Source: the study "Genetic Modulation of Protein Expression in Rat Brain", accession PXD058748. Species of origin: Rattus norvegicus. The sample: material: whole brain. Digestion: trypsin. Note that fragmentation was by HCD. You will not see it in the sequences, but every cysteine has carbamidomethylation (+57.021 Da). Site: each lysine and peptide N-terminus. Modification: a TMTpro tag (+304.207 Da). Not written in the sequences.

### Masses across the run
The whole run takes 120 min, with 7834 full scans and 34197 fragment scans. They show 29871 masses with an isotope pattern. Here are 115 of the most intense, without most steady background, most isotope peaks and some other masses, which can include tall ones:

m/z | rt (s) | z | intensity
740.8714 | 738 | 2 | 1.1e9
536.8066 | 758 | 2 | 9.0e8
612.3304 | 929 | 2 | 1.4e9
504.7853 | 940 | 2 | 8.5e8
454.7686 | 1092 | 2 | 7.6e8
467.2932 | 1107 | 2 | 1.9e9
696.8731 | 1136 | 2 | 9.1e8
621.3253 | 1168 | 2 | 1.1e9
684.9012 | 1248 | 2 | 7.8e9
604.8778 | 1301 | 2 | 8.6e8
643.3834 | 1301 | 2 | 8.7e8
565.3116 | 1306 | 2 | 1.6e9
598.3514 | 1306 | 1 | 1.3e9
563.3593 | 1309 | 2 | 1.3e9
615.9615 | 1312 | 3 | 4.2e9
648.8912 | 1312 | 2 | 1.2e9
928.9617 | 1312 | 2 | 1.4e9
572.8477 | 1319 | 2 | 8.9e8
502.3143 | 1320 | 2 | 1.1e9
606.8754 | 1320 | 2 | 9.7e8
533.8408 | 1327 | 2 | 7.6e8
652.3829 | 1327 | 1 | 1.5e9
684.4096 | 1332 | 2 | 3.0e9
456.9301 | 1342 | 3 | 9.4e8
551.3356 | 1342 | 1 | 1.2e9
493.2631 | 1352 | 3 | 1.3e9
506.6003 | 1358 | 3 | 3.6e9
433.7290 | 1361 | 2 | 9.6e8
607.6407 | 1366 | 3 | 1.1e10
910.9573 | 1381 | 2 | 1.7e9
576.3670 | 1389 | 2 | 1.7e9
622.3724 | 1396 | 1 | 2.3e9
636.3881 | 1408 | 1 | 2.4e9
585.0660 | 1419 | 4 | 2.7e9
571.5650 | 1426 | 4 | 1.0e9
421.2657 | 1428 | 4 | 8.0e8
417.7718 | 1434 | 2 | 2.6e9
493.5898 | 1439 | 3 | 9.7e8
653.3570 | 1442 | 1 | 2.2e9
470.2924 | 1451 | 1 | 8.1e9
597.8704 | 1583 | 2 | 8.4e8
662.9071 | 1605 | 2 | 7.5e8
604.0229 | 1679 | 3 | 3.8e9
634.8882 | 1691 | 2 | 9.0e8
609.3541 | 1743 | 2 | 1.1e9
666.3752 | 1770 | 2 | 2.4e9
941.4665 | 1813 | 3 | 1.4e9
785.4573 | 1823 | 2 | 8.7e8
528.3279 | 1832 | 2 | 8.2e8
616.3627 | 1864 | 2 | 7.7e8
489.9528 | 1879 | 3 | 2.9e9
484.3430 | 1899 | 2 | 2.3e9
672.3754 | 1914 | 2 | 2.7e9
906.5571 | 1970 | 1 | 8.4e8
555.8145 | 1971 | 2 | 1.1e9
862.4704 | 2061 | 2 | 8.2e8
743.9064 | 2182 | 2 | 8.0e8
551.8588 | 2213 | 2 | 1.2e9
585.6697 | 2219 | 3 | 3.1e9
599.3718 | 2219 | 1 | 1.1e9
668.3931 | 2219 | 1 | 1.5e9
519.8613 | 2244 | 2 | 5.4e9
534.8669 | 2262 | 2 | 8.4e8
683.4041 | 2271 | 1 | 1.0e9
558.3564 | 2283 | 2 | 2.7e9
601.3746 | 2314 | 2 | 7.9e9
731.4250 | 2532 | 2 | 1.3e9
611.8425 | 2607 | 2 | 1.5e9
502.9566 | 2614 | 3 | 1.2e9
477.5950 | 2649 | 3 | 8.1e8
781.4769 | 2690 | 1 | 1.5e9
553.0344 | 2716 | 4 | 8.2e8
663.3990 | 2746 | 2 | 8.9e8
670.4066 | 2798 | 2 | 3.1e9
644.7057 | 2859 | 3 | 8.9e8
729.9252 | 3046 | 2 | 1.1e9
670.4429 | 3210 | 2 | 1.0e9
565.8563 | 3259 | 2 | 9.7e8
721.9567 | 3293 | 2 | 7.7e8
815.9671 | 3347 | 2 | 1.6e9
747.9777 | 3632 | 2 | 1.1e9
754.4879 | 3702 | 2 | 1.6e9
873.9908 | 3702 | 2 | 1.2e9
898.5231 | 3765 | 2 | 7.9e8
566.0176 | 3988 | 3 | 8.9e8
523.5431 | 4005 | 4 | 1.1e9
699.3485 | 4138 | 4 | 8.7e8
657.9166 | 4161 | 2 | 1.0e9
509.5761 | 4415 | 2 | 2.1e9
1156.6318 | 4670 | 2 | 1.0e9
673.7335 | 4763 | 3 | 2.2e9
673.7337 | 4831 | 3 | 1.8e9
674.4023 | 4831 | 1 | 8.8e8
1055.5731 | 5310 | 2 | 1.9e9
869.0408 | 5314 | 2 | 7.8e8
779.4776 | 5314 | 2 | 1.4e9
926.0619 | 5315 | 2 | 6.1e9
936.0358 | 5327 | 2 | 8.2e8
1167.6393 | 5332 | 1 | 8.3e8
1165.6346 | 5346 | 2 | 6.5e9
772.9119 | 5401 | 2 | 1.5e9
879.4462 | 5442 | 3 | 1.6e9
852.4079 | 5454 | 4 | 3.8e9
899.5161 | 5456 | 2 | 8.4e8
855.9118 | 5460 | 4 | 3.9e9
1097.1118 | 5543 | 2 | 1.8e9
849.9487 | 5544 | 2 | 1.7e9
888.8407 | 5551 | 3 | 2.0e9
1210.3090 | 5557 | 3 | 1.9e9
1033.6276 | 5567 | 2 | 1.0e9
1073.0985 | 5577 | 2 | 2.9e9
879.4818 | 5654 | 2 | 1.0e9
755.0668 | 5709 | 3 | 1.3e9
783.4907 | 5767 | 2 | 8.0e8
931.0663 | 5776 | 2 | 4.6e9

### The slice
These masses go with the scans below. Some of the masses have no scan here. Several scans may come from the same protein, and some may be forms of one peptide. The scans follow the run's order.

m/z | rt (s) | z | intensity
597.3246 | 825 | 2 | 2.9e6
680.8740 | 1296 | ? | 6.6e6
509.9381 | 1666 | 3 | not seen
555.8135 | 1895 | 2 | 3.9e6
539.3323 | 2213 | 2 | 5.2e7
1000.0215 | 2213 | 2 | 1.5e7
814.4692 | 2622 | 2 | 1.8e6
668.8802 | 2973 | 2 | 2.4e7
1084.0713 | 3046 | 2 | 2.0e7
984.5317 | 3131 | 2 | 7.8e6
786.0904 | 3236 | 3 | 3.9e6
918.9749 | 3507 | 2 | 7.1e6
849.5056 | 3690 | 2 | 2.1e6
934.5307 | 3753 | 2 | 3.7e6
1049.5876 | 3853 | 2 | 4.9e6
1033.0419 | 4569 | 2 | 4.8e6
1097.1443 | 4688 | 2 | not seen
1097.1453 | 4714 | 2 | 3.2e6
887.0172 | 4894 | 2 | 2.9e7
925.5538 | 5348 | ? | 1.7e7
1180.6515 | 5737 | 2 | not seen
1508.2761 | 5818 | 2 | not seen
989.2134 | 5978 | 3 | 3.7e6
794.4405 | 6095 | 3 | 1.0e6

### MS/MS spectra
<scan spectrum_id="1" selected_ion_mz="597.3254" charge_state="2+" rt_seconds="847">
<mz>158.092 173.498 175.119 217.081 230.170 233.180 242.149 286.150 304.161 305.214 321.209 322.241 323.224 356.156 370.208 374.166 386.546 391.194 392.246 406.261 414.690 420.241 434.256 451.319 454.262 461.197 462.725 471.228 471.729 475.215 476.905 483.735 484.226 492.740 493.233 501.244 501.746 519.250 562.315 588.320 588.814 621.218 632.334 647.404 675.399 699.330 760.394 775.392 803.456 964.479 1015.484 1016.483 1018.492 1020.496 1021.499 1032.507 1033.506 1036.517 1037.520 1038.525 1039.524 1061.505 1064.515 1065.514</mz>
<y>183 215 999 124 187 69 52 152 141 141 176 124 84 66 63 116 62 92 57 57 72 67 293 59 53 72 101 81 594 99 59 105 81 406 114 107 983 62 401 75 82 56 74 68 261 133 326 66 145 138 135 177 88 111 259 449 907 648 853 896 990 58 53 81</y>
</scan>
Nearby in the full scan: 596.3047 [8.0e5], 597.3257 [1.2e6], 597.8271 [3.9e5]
Shortlist: {"EQLQSER": "confident, 99%"}
Protein: CWF19 like cell cycle control factor 2 (Cwf19l2, A0ABK0M071)
Peak labels:
ion	m/z
y1	175.119
b2	562.315
y6	760.394
b1	434.256
b3	675.399
y1-NH3	158.092
y2-H2O	286.150
b4	803.456
cleaved tag	305.214
y2	304.161
y3-NH3	374.166
y4-H2O	501.244
y3	391.194
prec-NH3++	588.814
prec-H2O++	588.320
y5	632.334
a3	647.404
internal-QLQ	370.208
y4	519.250
a1	406.261

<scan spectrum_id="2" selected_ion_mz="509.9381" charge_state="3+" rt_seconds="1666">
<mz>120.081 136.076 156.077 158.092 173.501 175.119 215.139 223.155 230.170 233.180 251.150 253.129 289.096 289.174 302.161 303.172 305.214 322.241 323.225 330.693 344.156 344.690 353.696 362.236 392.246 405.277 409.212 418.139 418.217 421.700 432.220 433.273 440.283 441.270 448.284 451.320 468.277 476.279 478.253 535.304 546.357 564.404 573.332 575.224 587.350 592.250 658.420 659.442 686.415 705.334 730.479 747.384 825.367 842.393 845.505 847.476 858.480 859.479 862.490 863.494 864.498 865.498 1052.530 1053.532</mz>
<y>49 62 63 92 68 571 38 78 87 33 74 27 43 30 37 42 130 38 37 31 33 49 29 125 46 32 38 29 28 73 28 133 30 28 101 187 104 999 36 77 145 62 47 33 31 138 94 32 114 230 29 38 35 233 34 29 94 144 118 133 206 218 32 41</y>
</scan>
Shortlist: {"GNPLHLCQER": "confident, 99%"}
Protein: E3 ubiquitin-protein ligase (Ubr2, D5MTH0)
Peak labels:
ion	m/z
b2	476.279
y1	175.119
y6	842.393
y5	705.334
y4	592.250
cleaved tag	305.214
b1	362.236
b4	686.415
a2	448.284
a4	658.420
y1-NH3	158.092
internal-LH-CO	223.155
internal-LH	251.150
y6++	421.700
b3	573.332
internal-CQ	289.096
y8 M+1	1053.532
y6-NH3	825.367
y4-NH3	575.224
y8	1052.530
internal-CQE	418.139
y3	432.220

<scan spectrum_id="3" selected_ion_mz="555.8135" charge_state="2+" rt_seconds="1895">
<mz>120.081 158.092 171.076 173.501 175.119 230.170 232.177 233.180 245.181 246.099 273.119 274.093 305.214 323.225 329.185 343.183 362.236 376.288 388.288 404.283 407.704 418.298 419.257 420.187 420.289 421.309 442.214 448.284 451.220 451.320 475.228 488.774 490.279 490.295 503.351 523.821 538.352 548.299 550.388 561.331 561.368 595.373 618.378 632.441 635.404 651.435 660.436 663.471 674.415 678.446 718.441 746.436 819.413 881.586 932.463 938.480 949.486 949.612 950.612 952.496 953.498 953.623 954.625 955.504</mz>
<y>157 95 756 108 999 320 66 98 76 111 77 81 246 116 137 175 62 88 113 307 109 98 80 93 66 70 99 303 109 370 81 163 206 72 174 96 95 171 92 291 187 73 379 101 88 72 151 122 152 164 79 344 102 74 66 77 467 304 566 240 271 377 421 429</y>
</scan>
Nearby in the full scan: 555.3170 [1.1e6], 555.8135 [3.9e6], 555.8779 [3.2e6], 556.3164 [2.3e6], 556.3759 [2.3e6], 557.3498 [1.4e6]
Shortlist: {"GQALFDR": "probable, 95%"}
Protein: Erythrocyte membrane protein band 4.1-like 2 (Epb41l2, A0A0G2K162)
Peak labels:
ion	m/z
y1	175.119
b3	561.331
cleaved tag	305.214
imm. F	120.081
b4	674.415
y1-NH3	158.092
y3-NH3	420.187
y2-NH3	273.119
b2	490.295
b1	362.236

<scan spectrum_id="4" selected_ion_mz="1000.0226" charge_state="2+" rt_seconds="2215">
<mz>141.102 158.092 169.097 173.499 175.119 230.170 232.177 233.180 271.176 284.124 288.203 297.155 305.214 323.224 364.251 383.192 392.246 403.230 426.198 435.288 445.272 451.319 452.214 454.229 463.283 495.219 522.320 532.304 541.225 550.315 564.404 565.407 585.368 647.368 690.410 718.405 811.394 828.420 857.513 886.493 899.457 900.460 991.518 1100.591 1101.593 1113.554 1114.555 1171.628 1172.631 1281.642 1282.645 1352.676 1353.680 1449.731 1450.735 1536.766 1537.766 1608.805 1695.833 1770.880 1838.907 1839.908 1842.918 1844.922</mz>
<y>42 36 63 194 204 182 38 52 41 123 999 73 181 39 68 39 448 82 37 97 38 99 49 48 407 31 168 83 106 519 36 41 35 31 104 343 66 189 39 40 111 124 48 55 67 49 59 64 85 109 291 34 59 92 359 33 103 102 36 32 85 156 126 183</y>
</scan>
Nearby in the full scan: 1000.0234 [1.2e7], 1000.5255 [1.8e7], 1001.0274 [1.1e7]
Shortlist: {"SASPAPADVAPAQEDLR": "confident, 99%"}
Protein: Ras GTPase-activating protein-binding protein 1 (G3bp1, D3ZYS7)
Peak labels:
ion	m/z
y2	288.203
b3	550.315
b1	392.246
b2	463.283
b5	718.405
y1	175.119
y7	828.420
cleaved tag	305.214
a3	522.320
y8 M+1	900.460
internal-PAD	284.124
y8	899.457
y12	1281.642
internal-PAQED	541.225
a5	690.410
a2	435.288
y14	1449.731
b10 M+1	1172.631
b3-H2O	532.304
y3	403.230
internal-PAQ	297.155
a1	364.251
b9 M+1	1101.593
y7-NH3	811.394
b10	1171.628
internal-PA	169.097
y10 M+1	1114.555
b9	1100.591
internal-PAPAD	452.214
y10	1113.554
internal-PADVA	454.229
prec-NH3++	991.518
internal-PA-CO	141.102
y2-NH3	271.176
b7	886.493
internal-PADV	383.192
b2-H2O	445.272
internal-PAQE	426.198
y1-NH3	158.092
y13	1352.676
y15	1536.766
b4	647.368

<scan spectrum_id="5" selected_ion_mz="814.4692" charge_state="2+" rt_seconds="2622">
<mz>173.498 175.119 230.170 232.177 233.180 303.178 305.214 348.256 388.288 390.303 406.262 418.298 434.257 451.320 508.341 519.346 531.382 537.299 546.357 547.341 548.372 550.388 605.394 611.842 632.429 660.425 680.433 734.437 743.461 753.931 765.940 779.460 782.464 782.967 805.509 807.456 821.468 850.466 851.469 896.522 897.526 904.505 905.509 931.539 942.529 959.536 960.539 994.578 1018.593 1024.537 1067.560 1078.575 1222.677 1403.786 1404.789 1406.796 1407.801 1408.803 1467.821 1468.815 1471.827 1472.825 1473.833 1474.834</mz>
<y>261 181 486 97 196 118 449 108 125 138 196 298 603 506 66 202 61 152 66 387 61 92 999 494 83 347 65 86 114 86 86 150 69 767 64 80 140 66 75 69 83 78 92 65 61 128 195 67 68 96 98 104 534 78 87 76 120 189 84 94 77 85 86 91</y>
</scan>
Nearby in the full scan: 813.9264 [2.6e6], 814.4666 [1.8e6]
Shortlist: {"EILM[Oxidation]SEPGK": "probable, 90%"}
Protein: Transient receptor potential cation channel subfamily M member 3 (Trpm3, A0A8I6ALW5)
Peak labels:
ion	m/z
y3	605.394
b1	434.257
y1	451.320
cleaved tag	305.214
b2	547.341
b3	660.425
a2	519.346
a1	406.262
a4	779.460
y5	821.468
b6-CH4SO	959.536
b4-CH4SO	743.461
y4	734.437
a3	632.429
b4	807.456
y6-CH4SO	904.505
prec-CH4SO++	782.464
y2	508.341

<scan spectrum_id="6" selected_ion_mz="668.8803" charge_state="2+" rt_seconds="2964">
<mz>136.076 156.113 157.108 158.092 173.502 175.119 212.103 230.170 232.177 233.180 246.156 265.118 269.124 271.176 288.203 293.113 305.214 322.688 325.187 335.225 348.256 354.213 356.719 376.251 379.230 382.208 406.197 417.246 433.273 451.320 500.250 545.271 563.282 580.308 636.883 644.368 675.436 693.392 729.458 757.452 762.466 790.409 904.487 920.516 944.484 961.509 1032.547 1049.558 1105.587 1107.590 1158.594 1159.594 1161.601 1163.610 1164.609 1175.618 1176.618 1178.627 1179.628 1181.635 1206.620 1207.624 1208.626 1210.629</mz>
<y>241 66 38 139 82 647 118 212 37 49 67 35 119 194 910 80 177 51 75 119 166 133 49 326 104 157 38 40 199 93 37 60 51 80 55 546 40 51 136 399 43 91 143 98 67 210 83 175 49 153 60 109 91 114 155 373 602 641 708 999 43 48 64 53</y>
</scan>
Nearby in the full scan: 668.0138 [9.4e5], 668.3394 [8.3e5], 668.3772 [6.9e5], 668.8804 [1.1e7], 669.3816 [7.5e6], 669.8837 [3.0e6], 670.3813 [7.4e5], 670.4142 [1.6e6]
Shortlist: {"AGPNIYELR": "confident, 99%"}
Protein: Nipsnap homolog 1 (Nipsnap1, A0A8I6ALY8)
Peak labels:
ion	m/z
y2	288.203
y1	175.119
b4	644.368
b5	757.452
b1	376.251
imm. Y	136.076
y8	961.509
b2	433.273
y2-NH3	271.176
cleaved tag	305.214
b7	1049.558
a1	348.256
internal-GPNI	382.208
y7	904.487
y1-NH3	158.092
a5	729.458
internal-GPN	269.124
internal-PN	212.103
b6	920.516
y6-NH3	790.409
y4	580.308
internal-YE	293.113
internal-PNI	325.187
y8-NH3	944.484
y4-NH3	563.282
y5	693.392
y3	417.246
internal-IYE	406.197
y1-H2O	157.108
internal-YE-CO	265.118

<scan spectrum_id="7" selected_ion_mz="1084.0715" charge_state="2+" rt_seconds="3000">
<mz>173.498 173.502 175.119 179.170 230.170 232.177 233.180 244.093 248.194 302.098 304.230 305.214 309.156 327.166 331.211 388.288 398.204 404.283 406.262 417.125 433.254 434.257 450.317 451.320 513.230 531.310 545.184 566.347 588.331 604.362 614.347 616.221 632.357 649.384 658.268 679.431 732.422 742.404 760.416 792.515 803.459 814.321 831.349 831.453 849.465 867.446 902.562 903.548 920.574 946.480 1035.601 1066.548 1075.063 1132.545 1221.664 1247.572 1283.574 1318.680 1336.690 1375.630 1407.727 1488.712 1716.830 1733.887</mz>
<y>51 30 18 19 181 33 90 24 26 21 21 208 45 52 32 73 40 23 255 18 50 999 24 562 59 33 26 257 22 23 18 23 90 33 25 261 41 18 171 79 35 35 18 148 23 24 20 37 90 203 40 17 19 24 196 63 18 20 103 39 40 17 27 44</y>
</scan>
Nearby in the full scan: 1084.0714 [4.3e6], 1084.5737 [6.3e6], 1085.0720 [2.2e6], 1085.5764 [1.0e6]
Shortlist: {"EPTQADGEDQILDK": "confident, 99%"}
Protein: Erythrocyte membrane protein band 4.1-like 2 (Epb41l2, A0A0G2K162)
Peak labels:
ion	m/z
b1	434.257
y1	451.320
y3	679.431
y2	566.347
a1	406.262
cleaved tag	305.214
b6	946.480
y8	1221.664
b4	760.416
b5	831.453
y9	1336.690
b3	632.357
y5	920.574
y4	792.515
b9	1247.572
internal-PTQAD	513.230
internal-PTQ	327.166
internal-PTQ-H2O	309.156
y13	1733.887
a4	732.422
y10	1407.727
y6	1035.601
internal-PTQA	398.204
b10	1375.630
y5-NH3	903.548
a5	803.459
b2	531.310
b13	1716.830
b8	1132.545
y13++	867.446
internal-DQ	244.093
a3	604.362
internal-DGE	302.098
y5-H2O	902.562
y9-H2O	1318.680
prec-H2O++	1075.063
internal-DGED	417.125
b4-H2O	742.404
b3-H2O	614.347
b11	1488.712

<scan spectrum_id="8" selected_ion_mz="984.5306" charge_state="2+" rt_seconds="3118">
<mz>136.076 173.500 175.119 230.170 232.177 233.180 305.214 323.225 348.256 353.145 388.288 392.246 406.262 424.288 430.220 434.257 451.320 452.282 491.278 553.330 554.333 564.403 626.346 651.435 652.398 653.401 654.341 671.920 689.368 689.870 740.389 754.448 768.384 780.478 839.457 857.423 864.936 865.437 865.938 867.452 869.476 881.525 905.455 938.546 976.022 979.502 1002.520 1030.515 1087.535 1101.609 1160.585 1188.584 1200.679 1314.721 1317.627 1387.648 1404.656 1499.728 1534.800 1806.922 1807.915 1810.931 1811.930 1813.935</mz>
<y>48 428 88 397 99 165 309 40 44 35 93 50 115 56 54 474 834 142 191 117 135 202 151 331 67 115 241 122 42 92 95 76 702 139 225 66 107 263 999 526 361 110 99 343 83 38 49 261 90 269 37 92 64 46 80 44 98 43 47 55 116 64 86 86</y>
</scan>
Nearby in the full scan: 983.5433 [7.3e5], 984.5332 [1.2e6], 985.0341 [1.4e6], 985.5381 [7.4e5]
Shortlist: {"EGYNVYGTESIK": "confident, 99%"}
Protein: Isoform 3 of Glutamate receptor 4 (Gria4, P19493-3)
Peak labels:
ion	m/z
y1	451.320
b4	768.384
b5	867.452
b1	434.257
y6	938.546
y3	651.435
cleaved tag	305.214
y7	1101.609
b6	1030.515
b3	654.341
a5	839.457
y2	564.403
b2	491.278
a3	626.346
y4	780.478
a1	406.262
y5	881.525
b10	1404.656
a4	740.389
b8	1188.584
b7	1087.535
prec-NH3++	976.022
b9	1317.627
y8	1200.679
a6	1002.520
imm. Y	136.076
y11	1534.800
y9	1314.721
b11-H2O	1499.728
a8	1160.585

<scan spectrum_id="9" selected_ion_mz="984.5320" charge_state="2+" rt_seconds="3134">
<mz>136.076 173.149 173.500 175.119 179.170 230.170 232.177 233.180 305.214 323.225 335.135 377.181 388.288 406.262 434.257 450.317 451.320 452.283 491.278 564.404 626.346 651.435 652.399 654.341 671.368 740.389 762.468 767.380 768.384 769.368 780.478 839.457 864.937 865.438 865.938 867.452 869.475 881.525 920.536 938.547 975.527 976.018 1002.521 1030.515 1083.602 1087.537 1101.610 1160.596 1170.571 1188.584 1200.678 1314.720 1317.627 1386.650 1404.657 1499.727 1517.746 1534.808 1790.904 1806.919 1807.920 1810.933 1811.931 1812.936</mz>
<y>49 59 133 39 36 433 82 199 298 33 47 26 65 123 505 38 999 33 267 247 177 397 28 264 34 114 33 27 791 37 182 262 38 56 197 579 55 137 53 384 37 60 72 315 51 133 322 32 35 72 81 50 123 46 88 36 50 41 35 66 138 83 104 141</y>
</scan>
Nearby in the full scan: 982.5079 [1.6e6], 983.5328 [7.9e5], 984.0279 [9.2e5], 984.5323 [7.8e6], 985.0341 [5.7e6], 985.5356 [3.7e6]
Same precursor as scan 8 and at about the same time. Recurring here: scan 8's y3, y4, y5, y6, y7, y8, y9 and y11.
Shortlist: {"EGYNVYGTESIK": "confident, 99%"}
Protein: Isoform 3 of Glutamate receptor 4 (Gria4, P19493-3)
Peak labels:
ion	m/z
y1	451.320
b4	768.384
b5	867.452
b1	434.257
y3	651.435
y6	938.547
y7	1101.610
b6	1030.515
cleaved tag	305.214
b2	491.278
b3	654.341
a5	839.457
y2	564.404
y4	780.478
a3	626.346
y5	881.525
b7	1087.537
a1	406.262
b9	1317.627
a4	740.389
b10	1404.657
y8	1200.678
a6	1002.521
b8	1188.584
prec-NH3++	976.018
y6-H2O	920.536
y7-H2O	1083.602
b11	1517.746
y9	1314.720
imm. Y	136.076
internal-GYN	335.135
b10-H2O	1386.650
y11	1534.808
prec-H2O++	975.527
b11-H2O	1499.727
b8-H2O	1170.571
y4-H2O	762.468
a8	1160.596
internal-YNV	377.181

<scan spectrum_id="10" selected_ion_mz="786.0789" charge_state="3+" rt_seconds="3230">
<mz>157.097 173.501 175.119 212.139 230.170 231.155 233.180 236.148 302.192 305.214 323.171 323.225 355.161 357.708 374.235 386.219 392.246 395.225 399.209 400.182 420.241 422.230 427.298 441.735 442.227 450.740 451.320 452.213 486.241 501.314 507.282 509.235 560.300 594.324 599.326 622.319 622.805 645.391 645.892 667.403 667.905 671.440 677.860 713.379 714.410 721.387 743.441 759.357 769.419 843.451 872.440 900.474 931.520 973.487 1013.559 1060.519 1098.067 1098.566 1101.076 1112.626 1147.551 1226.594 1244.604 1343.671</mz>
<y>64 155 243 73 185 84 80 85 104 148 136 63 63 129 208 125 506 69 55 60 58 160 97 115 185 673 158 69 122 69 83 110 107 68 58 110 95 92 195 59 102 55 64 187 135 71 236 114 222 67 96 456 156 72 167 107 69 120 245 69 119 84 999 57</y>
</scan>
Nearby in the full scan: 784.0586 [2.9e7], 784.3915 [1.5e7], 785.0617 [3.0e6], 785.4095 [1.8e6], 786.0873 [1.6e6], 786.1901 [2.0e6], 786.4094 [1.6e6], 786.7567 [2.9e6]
Shortlist: {"SPPQEGLVPSSTLCISHSR": "confident, 99%"}
Protein: Kalirin (Kalrn, P97924)
Peak labels:
ion	m/z
y11	1244.604
b1	392.246
b6	900.474
y1	175.119
b7	1013.559
cleaved tag	305.214
internal-PPQ	323.171
b4	714.410
y4	486.241
y10	1147.551
y6	759.357
internal-PPQEGL	622.319
internal-PPQEG	509.235
y9	1060.519
y7	872.440
y11++	622.805
y11-H2O	1226.594
y8	973.487
b8	1112.626
internal-PPQE	452.213
b5	843.451
internal-PQE	355.161
y5	599.326
y12	1343.671
y3	399.209

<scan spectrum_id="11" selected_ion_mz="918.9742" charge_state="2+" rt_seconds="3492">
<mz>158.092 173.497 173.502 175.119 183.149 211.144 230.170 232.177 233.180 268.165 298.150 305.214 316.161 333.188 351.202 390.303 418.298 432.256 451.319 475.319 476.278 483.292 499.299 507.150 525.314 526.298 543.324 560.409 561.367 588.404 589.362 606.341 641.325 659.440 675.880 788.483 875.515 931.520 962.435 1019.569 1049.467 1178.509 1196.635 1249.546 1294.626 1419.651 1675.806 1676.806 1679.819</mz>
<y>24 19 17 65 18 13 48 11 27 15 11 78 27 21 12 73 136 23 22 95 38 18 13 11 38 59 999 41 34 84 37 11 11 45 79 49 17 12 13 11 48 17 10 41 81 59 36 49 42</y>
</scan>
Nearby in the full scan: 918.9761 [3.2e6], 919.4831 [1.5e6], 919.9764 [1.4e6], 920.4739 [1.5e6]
Shortlist: {"LGIAESGSCDPLGTR": "confident, 99%"}
Protein: Shisa family member 9 (Shisa9, A0A8I6ACW8)
Peak labels:
ion	m/z
y5	543.324
b1	418.298
b2	475.319
b3	588.404
b10	1294.626
cleaved tag	305.214
a1	390.303
y1	175.119
y5-NH3	526.298
y14	1419.651
b5	788.483
y10	1049.467
b4	659.440
a3	560.409
y12	1249.546
y5-H2O	525.314
y3-NH3	316.161
y1-NH3	158.092
y3	333.188
internal-PL-CO	183.149
y11	1178.509
b6	875.515
internal-PLG	268.165
y9	962.435
internal-PL	211.144
b8	1019.569
y6-NH3	641.325

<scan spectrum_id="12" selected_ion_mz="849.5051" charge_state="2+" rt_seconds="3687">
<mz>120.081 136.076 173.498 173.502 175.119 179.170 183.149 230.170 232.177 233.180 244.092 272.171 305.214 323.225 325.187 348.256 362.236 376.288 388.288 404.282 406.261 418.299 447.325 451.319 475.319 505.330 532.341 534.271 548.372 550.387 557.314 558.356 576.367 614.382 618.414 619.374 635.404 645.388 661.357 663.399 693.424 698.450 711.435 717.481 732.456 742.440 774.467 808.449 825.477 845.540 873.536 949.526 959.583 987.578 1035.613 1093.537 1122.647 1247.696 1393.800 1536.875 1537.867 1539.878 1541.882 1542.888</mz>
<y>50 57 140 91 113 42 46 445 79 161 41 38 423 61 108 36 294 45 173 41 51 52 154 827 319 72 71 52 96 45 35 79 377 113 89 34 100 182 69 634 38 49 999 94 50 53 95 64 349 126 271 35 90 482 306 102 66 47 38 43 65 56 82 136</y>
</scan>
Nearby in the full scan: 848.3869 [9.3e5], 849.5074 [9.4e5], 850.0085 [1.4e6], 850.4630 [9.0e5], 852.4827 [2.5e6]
Shortlist: {"GLTSPINPYK": "confident, 99%"}
Protein: Zinc finger E-box binding homeobox 2 (Zeb2, A0A8I6GES1)
Peak labels:
ion	m/z
y3	711.435
y1	451.319
b4	663.399
b7	987.578
cleaved tag	305.214
b3	576.367
y4	825.477
b2	475.319
y6	1035.613
b1	362.236
b6	873.536
b4-H2O	645.388
a2	447.325
a6	845.540
y2	614.382
internal-PIN	325.187
a4	635.404
a3	548.372
a7	959.583
b3-H2O	558.356
y7	1122.647
y4-NH3	808.449
imm. Y	136.076
b5-H2O	742.440
b9	1247.696
y3-H2O	693.424

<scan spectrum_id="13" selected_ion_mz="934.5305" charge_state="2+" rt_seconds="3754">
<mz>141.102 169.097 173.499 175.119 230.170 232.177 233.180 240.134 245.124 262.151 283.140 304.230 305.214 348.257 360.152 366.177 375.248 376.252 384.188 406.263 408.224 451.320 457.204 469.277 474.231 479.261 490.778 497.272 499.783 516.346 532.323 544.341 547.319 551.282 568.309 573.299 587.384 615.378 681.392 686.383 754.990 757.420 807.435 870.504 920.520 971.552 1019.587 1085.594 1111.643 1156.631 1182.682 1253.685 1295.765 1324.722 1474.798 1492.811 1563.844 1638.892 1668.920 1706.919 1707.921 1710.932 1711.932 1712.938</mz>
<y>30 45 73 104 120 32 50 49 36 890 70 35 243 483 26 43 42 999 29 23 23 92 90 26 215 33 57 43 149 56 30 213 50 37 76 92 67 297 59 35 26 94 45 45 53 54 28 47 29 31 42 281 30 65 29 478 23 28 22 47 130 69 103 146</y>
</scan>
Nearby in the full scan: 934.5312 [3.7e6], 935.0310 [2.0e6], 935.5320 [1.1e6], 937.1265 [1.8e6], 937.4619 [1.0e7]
Shortlist: {"APAAPANTLAIVPDSR": "confident, 99%"}
Protein: Transient receptor potential cation channel subfamily M member 3 (Trpm3, A0A8I6ALW5)
Peak labels:
ion	m/z
b1	376.252
y2	262.151
a1	348.257
y15	1492.811
b4	615.378
y12	1253.685
cleaved tag	305.214
y4	474.231
b3	544.341
y1	175.119
y7	757.420
y5	573.299
y4-NH3	457.204
internal-PANTLA	568.309
internal-PAN	283.140
a4	587.384
y13	1324.722
a3	516.346
y9	971.552
internal-PAA	240.134
y10	1085.594
internal-PA	169.097
y8	870.504
internal-PANTL	497.272
b10	1182.682
y2-NH3	245.124
y6	686.383
y11	1156.631
b11	1295.765
internal-PA-CO	141.102
y15-H2O	1474.798
b9	1111.643
internal-PANT	384.188
y3-NH3	360.152
internal-PAAPA	408.224

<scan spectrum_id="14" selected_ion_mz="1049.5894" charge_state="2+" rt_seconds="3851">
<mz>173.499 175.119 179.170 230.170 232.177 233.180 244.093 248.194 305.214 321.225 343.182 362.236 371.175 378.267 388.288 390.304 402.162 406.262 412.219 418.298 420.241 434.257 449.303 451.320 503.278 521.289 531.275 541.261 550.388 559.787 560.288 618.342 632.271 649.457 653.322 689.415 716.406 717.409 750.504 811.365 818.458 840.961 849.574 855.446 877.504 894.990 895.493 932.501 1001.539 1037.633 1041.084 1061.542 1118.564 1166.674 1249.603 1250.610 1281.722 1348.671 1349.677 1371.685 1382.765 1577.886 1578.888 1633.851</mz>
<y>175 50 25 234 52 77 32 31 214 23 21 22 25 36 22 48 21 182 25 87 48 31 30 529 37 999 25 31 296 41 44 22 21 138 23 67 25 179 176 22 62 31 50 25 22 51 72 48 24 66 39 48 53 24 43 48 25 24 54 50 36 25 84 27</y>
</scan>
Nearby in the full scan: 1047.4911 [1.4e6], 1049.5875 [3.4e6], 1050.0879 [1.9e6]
Shortlist: {"TDPVTNEGMVTVVK": "confident, 99%"}
Protein: Cadherin-4 (Cdh4, Q63149)
Peak labels:
ion	m/z
b2	521.289
y1	451.320
y2	550.388
cleaved tag	305.214
b1	406.262
b4	717.409
y4	750.504
y3	649.457
a4	689.415
y7	1037.633
b5	818.458
b8	1118.564
y5	849.574
b6	932.501
b9 M+1	1250.610
b7	1061.542
b9	1249.603
prec-NH3++	1041.084
b2-H2O	503.278
a1	378.267
internal-NE	244.093
internal-PVTNE	541.261
internal-PVTN	412.219
y12	1577.886
b10	1348.671
y8	1166.674
b3	618.342
internal-TNEG	402.162

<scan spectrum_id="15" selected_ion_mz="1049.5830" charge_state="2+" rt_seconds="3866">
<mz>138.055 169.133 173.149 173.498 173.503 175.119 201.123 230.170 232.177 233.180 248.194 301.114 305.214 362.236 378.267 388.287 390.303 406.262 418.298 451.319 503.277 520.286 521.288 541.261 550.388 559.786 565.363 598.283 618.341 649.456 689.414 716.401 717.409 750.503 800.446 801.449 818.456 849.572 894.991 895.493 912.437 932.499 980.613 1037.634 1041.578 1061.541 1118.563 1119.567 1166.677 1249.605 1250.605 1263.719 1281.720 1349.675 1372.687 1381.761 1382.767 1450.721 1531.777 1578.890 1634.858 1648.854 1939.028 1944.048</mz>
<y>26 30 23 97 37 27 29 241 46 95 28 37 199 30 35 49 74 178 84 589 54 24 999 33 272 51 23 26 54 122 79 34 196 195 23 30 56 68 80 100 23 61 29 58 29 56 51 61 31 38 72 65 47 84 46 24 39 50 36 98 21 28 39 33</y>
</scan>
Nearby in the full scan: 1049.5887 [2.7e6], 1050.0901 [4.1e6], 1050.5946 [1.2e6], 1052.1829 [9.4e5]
Same precursor as scan 14 and at about the same time. The peaks in common include that scan's b9, y1, y2, y3, y4, y5, y7 and y8.
Shortlist: {"TDPVTNEGMVTVVK": "confident, 99%"}
Protein: Cadherin-4 (Cdh4, Q63149)
Peak labels:
ion	m/z
b2	521.288
y1	451.319
y2	550.388
cleaved tag	305.214
b4	717.409
y4	750.503
b1	406.262
y3	649.456
a4	689.414
y5	849.572
b8 M+1	1119.567
b6	932.499
y7	1037.634
b5	818.456
b7	1061.541
b2-H2O	503.277
b3	618.341
b8	1118.563
y10 M+1	1382.767
b9	1249.605
internal-NEG	301.114
a1	378.267
internal-PVTNE	541.261
y8	1166.677
internal-VT	201.123
y6	980.613
internal-PVTNEG	598.283
y10	1381.761
b5-H2O	800.446

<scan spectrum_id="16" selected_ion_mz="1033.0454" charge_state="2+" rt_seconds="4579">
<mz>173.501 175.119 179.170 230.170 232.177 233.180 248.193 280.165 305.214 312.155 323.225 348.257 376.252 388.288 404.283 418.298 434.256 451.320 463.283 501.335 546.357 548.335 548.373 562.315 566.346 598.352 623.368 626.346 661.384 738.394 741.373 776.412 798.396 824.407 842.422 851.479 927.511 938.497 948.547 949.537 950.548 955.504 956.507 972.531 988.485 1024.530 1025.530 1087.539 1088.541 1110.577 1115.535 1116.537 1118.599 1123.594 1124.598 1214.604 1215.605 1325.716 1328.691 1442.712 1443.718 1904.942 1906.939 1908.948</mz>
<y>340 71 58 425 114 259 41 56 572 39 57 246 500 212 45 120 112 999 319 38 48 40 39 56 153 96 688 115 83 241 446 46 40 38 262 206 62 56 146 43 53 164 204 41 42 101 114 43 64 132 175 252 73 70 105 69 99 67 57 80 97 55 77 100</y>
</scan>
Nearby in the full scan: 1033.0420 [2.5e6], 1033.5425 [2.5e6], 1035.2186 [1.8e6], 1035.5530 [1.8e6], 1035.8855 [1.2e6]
Shortlist: {"ASYDTLCVLDGDK": "confident, 99%"}
Protein: ubiquitinyl hydrolase 1 (Usp9x, A0A0G2K2C7)
Peak labels:
ion	m/z
y1	451.320
y3	623.368
cleaved tag	305.214
b1	376.252
b4	741.373
b2	463.283
b5	842.422
a1	348.257
y4	738.394
y5	851.479
b7	1115.535
b6	955.504
y2	566.346
y7	1110.577
b3	626.346
prec-NH3++	1024.530
b8 M+1	1215.605
b10 M+1	1443.718
a3	598.352
b10	1442.712
b8	1214.604
a6	927.511
y6	950.548
a7	1087.539
y2-H2O	548.335
b5-H2O	824.407

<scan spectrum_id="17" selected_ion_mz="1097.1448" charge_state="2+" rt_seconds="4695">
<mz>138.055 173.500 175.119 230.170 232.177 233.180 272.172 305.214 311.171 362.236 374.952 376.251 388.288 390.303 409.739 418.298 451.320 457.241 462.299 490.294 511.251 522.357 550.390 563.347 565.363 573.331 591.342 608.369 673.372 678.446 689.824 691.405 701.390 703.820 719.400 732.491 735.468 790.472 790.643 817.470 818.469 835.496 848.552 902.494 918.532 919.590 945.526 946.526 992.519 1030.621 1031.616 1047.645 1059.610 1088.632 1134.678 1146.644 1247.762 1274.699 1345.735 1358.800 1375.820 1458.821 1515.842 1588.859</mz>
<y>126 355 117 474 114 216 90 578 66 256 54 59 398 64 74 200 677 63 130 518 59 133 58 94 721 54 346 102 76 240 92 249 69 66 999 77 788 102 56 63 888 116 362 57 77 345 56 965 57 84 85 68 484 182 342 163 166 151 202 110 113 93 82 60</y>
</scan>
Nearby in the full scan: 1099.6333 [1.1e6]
Shortlist: {"GQTQVQISQALGLNK": "confident, 99%"}
Protein: Serpin family B member 9 (Serpinb9, A0A8I6A0T8)
Peak labels:
ion	m/z
b4	719.400
b6	946.526
b5	818.469
y4	735.468
y2	565.363
y1	451.320
cleaved tag	305.214
b2	490.294
b7	1059.610
y5	848.552
b3	591.342
y6	919.590
y8	1134.678
b1	362.236
a4	691.405
y3	678.446
b10	1345.735
prec-NH3++	1088.632
y9	1247.762
b8	1146.644
b9	1274.699
a2	462.299
y10	1375.820
y10-NH3	1358.800
a5	790.472
a3	563.347
b11	1458.821
a7	1031.616
y7-NH3	1030.621
b12	1515.842
a6	918.532
b4-H2O	701.390
y7	1047.645
internal-QTQV	457.241
b3-H2O	573.331

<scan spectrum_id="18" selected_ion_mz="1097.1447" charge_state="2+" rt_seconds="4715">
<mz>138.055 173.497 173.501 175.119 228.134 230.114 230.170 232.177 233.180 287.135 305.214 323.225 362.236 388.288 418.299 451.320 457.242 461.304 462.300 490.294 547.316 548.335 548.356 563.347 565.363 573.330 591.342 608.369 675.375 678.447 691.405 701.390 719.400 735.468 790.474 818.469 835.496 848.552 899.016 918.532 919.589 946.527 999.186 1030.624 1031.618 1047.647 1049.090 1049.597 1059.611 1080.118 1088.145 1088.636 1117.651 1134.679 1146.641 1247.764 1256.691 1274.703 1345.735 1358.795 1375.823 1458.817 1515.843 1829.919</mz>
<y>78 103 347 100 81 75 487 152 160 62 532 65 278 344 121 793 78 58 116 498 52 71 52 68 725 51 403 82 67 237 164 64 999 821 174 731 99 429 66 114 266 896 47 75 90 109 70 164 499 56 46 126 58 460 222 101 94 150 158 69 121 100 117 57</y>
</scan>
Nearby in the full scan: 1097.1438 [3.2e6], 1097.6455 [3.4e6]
The same precursor as scan 17 and at about the same time. Shared peaks include that scan's y3, y4, y5, y6, y7, y8, y9 and y10.
Shortlist: {"GQTQVQISQALGLNK": "confident, 99%"}
Protein: Serpin family B member 9 (Serpinb9, A0A8I6A0T8)
Peak labels:
ion	m/z
b4	719.400
b6	946.527
y4	735.468
y1	451.320
b5	818.469
y2	565.363
cleaved tag	305.214
b7	1059.611
b2	490.294
y8	1134.679
y5	848.552
b3	591.342
b1	362.236
y6	919.589
y3	678.447
b8	1146.641
a5	790.474
a4	691.405
b10	1345.735
b9	1274.703
prec-NH3++	1088.636
y10	1375.823
b12	1515.843
a2	462.300
a6	918.532
y7	1047.647
y9	1247.764
b11	1458.817
b9-H2O	1256.691
a7	1031.618
internal-QV	228.134
internal-QTQV	457.242
y7-NH3	1030.624
internal-QT	230.114
y2-NH3	548.335
y10-NH3	1358.795
a3	563.347
b4-H2O	701.390
internal-SQA	287.135
y8-NH3	1117.651
b3-H2O	573.330
prec-H2O++	1088.145

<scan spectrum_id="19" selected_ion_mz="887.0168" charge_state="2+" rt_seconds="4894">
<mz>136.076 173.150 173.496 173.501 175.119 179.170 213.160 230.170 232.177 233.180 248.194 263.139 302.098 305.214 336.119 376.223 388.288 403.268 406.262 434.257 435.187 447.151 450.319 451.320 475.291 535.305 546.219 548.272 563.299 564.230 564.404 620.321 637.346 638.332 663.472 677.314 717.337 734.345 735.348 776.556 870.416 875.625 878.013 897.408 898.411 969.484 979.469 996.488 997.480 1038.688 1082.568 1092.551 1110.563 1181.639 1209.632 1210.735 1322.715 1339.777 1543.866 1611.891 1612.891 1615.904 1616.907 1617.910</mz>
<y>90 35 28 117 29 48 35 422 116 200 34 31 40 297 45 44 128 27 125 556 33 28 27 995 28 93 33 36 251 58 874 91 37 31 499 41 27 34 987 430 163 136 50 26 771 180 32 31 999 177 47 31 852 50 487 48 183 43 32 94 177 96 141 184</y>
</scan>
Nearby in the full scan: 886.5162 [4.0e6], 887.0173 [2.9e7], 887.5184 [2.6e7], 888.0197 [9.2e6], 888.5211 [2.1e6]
Shortlist: {"EEGDYVLVLK": "confident, 99%"}
Protein: Malectin (Mlec, Q5FVQ4)
Peak labels:
ion	m/z
b6	997.480
y1	451.320
b4	735.348
y2	564.404
b7	1110.563
b5	898.411
b1	434.257
y3	663.472
b8	1209.632
y4	776.556
cleaved tag	305.214
b2	563.299
b9	1322.715
a6	969.484
y6	1038.688
a5	870.416
y5	875.625
a1	406.262
a2	535.305
b3	620.321
imm. Y	136.076
prec-H2O++	878.013
a8	1181.639
y8	1210.735
a7	1082.568
internal-GDY	336.119
internal-YVL	376.223
y9	1339.777
internal-EGD	302.098
internal-VL	213.160
internal-GDYV	435.187
b6-H2O	979.469
internal-YV	263.139
b7-H2O	1092.551
internal-YVLV	475.291
b4-H2O	717.337

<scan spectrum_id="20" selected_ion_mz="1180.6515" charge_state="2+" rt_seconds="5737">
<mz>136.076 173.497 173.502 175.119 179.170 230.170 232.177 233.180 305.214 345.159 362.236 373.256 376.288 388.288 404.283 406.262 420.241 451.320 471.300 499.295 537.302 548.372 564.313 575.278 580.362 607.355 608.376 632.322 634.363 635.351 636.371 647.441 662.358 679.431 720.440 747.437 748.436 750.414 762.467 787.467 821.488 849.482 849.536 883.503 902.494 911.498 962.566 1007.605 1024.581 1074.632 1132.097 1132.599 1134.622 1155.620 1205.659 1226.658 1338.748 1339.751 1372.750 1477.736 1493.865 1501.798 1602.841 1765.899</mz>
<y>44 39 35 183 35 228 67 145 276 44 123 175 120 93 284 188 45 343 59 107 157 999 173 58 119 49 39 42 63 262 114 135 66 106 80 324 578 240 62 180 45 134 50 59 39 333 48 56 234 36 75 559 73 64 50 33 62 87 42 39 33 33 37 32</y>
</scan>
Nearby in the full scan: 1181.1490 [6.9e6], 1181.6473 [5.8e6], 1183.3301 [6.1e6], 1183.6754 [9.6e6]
Shortlist: {"VCALYIMAGTVDDVPK": "probable, 90%"}
Protein: Malectin (Mlec, Q5FVQ4)
Peak labels:
ion	m/z
y2	548.372
b4	748.436
y1	451.320
b5	911.498
b1	404.283
cleaved tag	305.214
b3	635.351
b6	1024.581
b2	564.313
y3	647.441
a1	376.288
a4	720.440
y8	1134.622
b7	1155.620
y4	762.467
a5	883.503
y9	1205.659
a3	607.355
internal-CAL	345.159
imm. Y	136.076
b8	1226.658
Probable second peptide in the scan: TMVNVLGDAFGTGIVEK (2+), giving b2 537.302, y2 580.362, b3 636.371, y3 679.431, b4 750.414, b5 849.482, y5 849.536, b6 962.566, y7 1007.605

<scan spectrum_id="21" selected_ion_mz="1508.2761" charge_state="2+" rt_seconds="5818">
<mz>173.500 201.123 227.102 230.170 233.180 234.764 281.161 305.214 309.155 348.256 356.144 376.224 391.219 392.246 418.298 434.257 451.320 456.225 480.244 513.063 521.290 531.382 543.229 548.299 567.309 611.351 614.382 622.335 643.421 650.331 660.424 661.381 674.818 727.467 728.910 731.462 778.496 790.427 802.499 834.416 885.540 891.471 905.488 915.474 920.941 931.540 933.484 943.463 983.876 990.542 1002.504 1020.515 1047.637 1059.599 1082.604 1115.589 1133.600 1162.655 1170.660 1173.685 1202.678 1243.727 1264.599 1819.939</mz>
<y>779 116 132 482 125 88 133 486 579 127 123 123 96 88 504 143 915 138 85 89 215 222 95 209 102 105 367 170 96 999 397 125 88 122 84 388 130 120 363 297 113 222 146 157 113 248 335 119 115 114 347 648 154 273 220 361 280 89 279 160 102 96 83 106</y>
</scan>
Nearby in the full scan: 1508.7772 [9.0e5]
Shortlist: {"LLEAAEQLAQTGECDPEEIYK": "confident, 99%"}
Protein: Kalirin (Kalrn, P97924)
Peak labels:
ion	m/z
y1	451.320
b1	418.298
cleaved tag	305.214
b3	660.424
b4	731.462
y2	614.382
b5	802.499
b7	1059.599
b6	931.540
b2	531.382
y6	1082.604
internal-PEE	356.144
y3	727.467
b9	1243.727

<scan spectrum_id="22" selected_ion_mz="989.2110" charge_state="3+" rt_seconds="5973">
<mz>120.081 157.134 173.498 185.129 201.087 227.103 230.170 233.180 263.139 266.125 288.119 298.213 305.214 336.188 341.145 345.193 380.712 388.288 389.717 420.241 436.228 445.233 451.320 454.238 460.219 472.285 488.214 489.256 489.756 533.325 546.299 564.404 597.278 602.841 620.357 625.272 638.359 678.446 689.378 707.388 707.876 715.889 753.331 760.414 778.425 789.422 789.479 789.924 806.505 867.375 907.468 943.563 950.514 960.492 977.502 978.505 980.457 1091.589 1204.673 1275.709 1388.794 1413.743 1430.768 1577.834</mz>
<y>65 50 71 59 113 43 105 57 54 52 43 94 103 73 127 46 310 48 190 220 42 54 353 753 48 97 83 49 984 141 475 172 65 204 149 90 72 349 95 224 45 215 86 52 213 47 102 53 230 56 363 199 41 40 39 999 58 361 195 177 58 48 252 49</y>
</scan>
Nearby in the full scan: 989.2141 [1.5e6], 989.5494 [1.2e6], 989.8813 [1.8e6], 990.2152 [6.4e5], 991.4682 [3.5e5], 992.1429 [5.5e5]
Shortlist: {"DLSSAEAILALFPENFHQNLK": "confident, 99%"}
Protein: COMM domain containing 9 (Commd9, Q3MIE7)
Peak labels:
ion	m/z
b7	978.505
b6	907.468
b8	1091.589
y1	451.320
y3	678.446
y9	1430.768
y4	806.505
b4	707.388
b1	420.241
y9++	715.889
b5	778.425
y7++	602.841
y5	943.563
b9	1204.673
b10	1275.709
y2	564.404
b3	620.357
b2	533.325
internal-PEN	341.145
internal-AE	201.087
cleaved tag	305.214
y4-NH3	789.479
y5++	472.285
b4-H2O	689.378
internal-AIL	298.213
internal-PENFH	625.272
internal-PENFHQ	753.331
internal-FPEN	488.214
imm. F	120.081
internal-AI	185.129
b11	1388.794
y10++ M+1	789.924
internal-HQ	266.125
b5-H2O	760.414
internal-AI-CO	157.134
y10	1577.834
y9-NH3	1413.743
y10++	789.422
internal-PE	227.103
internal-SAE	288.119
a7	950.514
b7-H2O	960.492

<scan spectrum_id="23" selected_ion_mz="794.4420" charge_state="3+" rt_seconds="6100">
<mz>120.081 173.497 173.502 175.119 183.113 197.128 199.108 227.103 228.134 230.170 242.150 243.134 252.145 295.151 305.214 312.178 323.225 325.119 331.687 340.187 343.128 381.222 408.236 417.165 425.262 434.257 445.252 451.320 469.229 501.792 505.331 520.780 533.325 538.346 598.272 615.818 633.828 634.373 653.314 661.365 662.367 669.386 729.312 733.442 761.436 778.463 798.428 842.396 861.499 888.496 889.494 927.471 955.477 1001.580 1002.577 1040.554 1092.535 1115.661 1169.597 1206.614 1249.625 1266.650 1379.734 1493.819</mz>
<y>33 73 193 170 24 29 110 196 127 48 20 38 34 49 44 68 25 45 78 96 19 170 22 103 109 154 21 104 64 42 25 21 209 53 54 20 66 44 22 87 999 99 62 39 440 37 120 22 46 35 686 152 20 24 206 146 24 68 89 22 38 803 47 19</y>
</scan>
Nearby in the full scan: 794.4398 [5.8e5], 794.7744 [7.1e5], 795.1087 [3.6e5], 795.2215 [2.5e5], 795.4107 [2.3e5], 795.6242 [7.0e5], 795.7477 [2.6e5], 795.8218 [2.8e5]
Shortlist: {"EVEVQLLPELEEMILHR": "confident, 99%"}
Protein: Ribosomal protein S6 kinase related (Bltp2, F1LSX1)
Peak labels:
ion	m/z
b3	662.367
y10	1266.650
b5	889.494
b4	761.436
b2	533.325
b6	1002.577
internal-PE	227.103
y1	175.119
b1	434.257
y7	927.471
y8	1040.554
internal-VQ	228.134
y6	798.428
internal-PE-CO	199.108
y3	425.262
y5	669.386
internal-LPE	340.187
y9	1169.597
b7	1115.661
y2	312.178
y10++	633.828
internal-PELE	469.229
internal-PELEEM	729.312
internal-PELEE	598.272
y4	538.346
y2-NH3	295.151
y11	1379.734
a5	861.499
cleaved tag	305.214
a3	634.373
a4	733.442
internal-EL	243.134
y10-NH3	1249.625
a2	505.331
y3-NH3	408.236
y8++	520.780
internal-QL	242.150

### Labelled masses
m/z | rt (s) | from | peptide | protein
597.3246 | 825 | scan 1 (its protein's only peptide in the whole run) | EQLQSER | Cwf19l2 (rests on one peptide)
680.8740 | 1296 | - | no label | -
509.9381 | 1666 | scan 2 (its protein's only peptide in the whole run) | GNPLHLCQER | Ubr2 (rests on one peptide)
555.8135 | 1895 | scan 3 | GQALFDR | Epb41l2
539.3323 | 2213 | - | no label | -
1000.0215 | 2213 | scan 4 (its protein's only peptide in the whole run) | SASPAPADVAPAQEDLR | G3bp1 (rests on one peptide)
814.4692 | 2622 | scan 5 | EILM[Oxidation]SEPGK | Trpm3
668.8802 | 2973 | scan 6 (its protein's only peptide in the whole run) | AGPNIYELR | Nipsnap1 (rests on one peptide)
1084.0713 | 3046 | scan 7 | EPTQADGEDQILDK | Epb41l2
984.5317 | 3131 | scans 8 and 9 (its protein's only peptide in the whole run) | EGYNVYGTESIK | Gria4 (rests on one peptide)
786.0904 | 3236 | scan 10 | SPPQEGLVPSSTLCISHSR | Kalrn
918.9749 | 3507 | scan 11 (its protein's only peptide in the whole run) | LGIAESGSCDPLGTR | Shisa9 (rests on one peptide)
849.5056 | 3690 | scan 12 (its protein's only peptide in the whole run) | GLTSPINPYK | Zeb2 (rests on one peptide)
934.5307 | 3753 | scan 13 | APAAPANTLAIVPDSR | Trpm3
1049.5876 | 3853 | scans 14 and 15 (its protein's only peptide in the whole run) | TDPVTNEGMVTVVK | Cdh4 (rests on one peptide)
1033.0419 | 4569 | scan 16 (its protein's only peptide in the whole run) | ASYDTLCVLDGDK | Usp9x (rests on one peptide)
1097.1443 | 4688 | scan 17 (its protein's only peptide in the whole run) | GQTQVQISQALGLNK | Serpinb9 (rests on one peptide)
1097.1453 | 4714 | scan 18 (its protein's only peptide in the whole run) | GQTQVQISQALGLNK | Serpinb9 (rests on one peptide)
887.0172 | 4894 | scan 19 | EEGDYVLVLK | Mlec
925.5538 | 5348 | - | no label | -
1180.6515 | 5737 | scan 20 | VCALYIMAGTVDDVPK | Mlec
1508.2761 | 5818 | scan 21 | LLEAAEQLAQTGECDPEEIYK | Kalrn
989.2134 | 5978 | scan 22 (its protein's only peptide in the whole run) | DLSSAEAILALFPENFHQNLK | Commd9 (rests on one peptide)
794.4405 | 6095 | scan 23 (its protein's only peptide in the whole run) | EVEVQLLPELEEMILHR | Bltp2 (rests on one peptide)

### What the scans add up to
- Scans 3 and 7: 2 peptides of Erythrocyte membrane protein band 4.1-like 2 (Epb41l2, A0A0G2K162). These scans cover residues 101-114 and 235-241 of its 1048 residues.
- Scans 5 and 13: 2 peptides of Transient receptor potential cation channel subfamily M member 3 (Trpm3, A0A8I6ALW5). These scans cover residues 957-965 and 1416-1431 of its 1744 residues.
- Scans 10 and 21: 2 peptides of Kalirin (Kalrn, P97924). These scans cover residues 579-599 and 1667-1685 of its 2959 residues.
- Scans 19 and 20: 2 peptides of Malectin (Mlec, Q5FVQ4). These scans cover residues 116-125 and 204-219 of its 291 residues.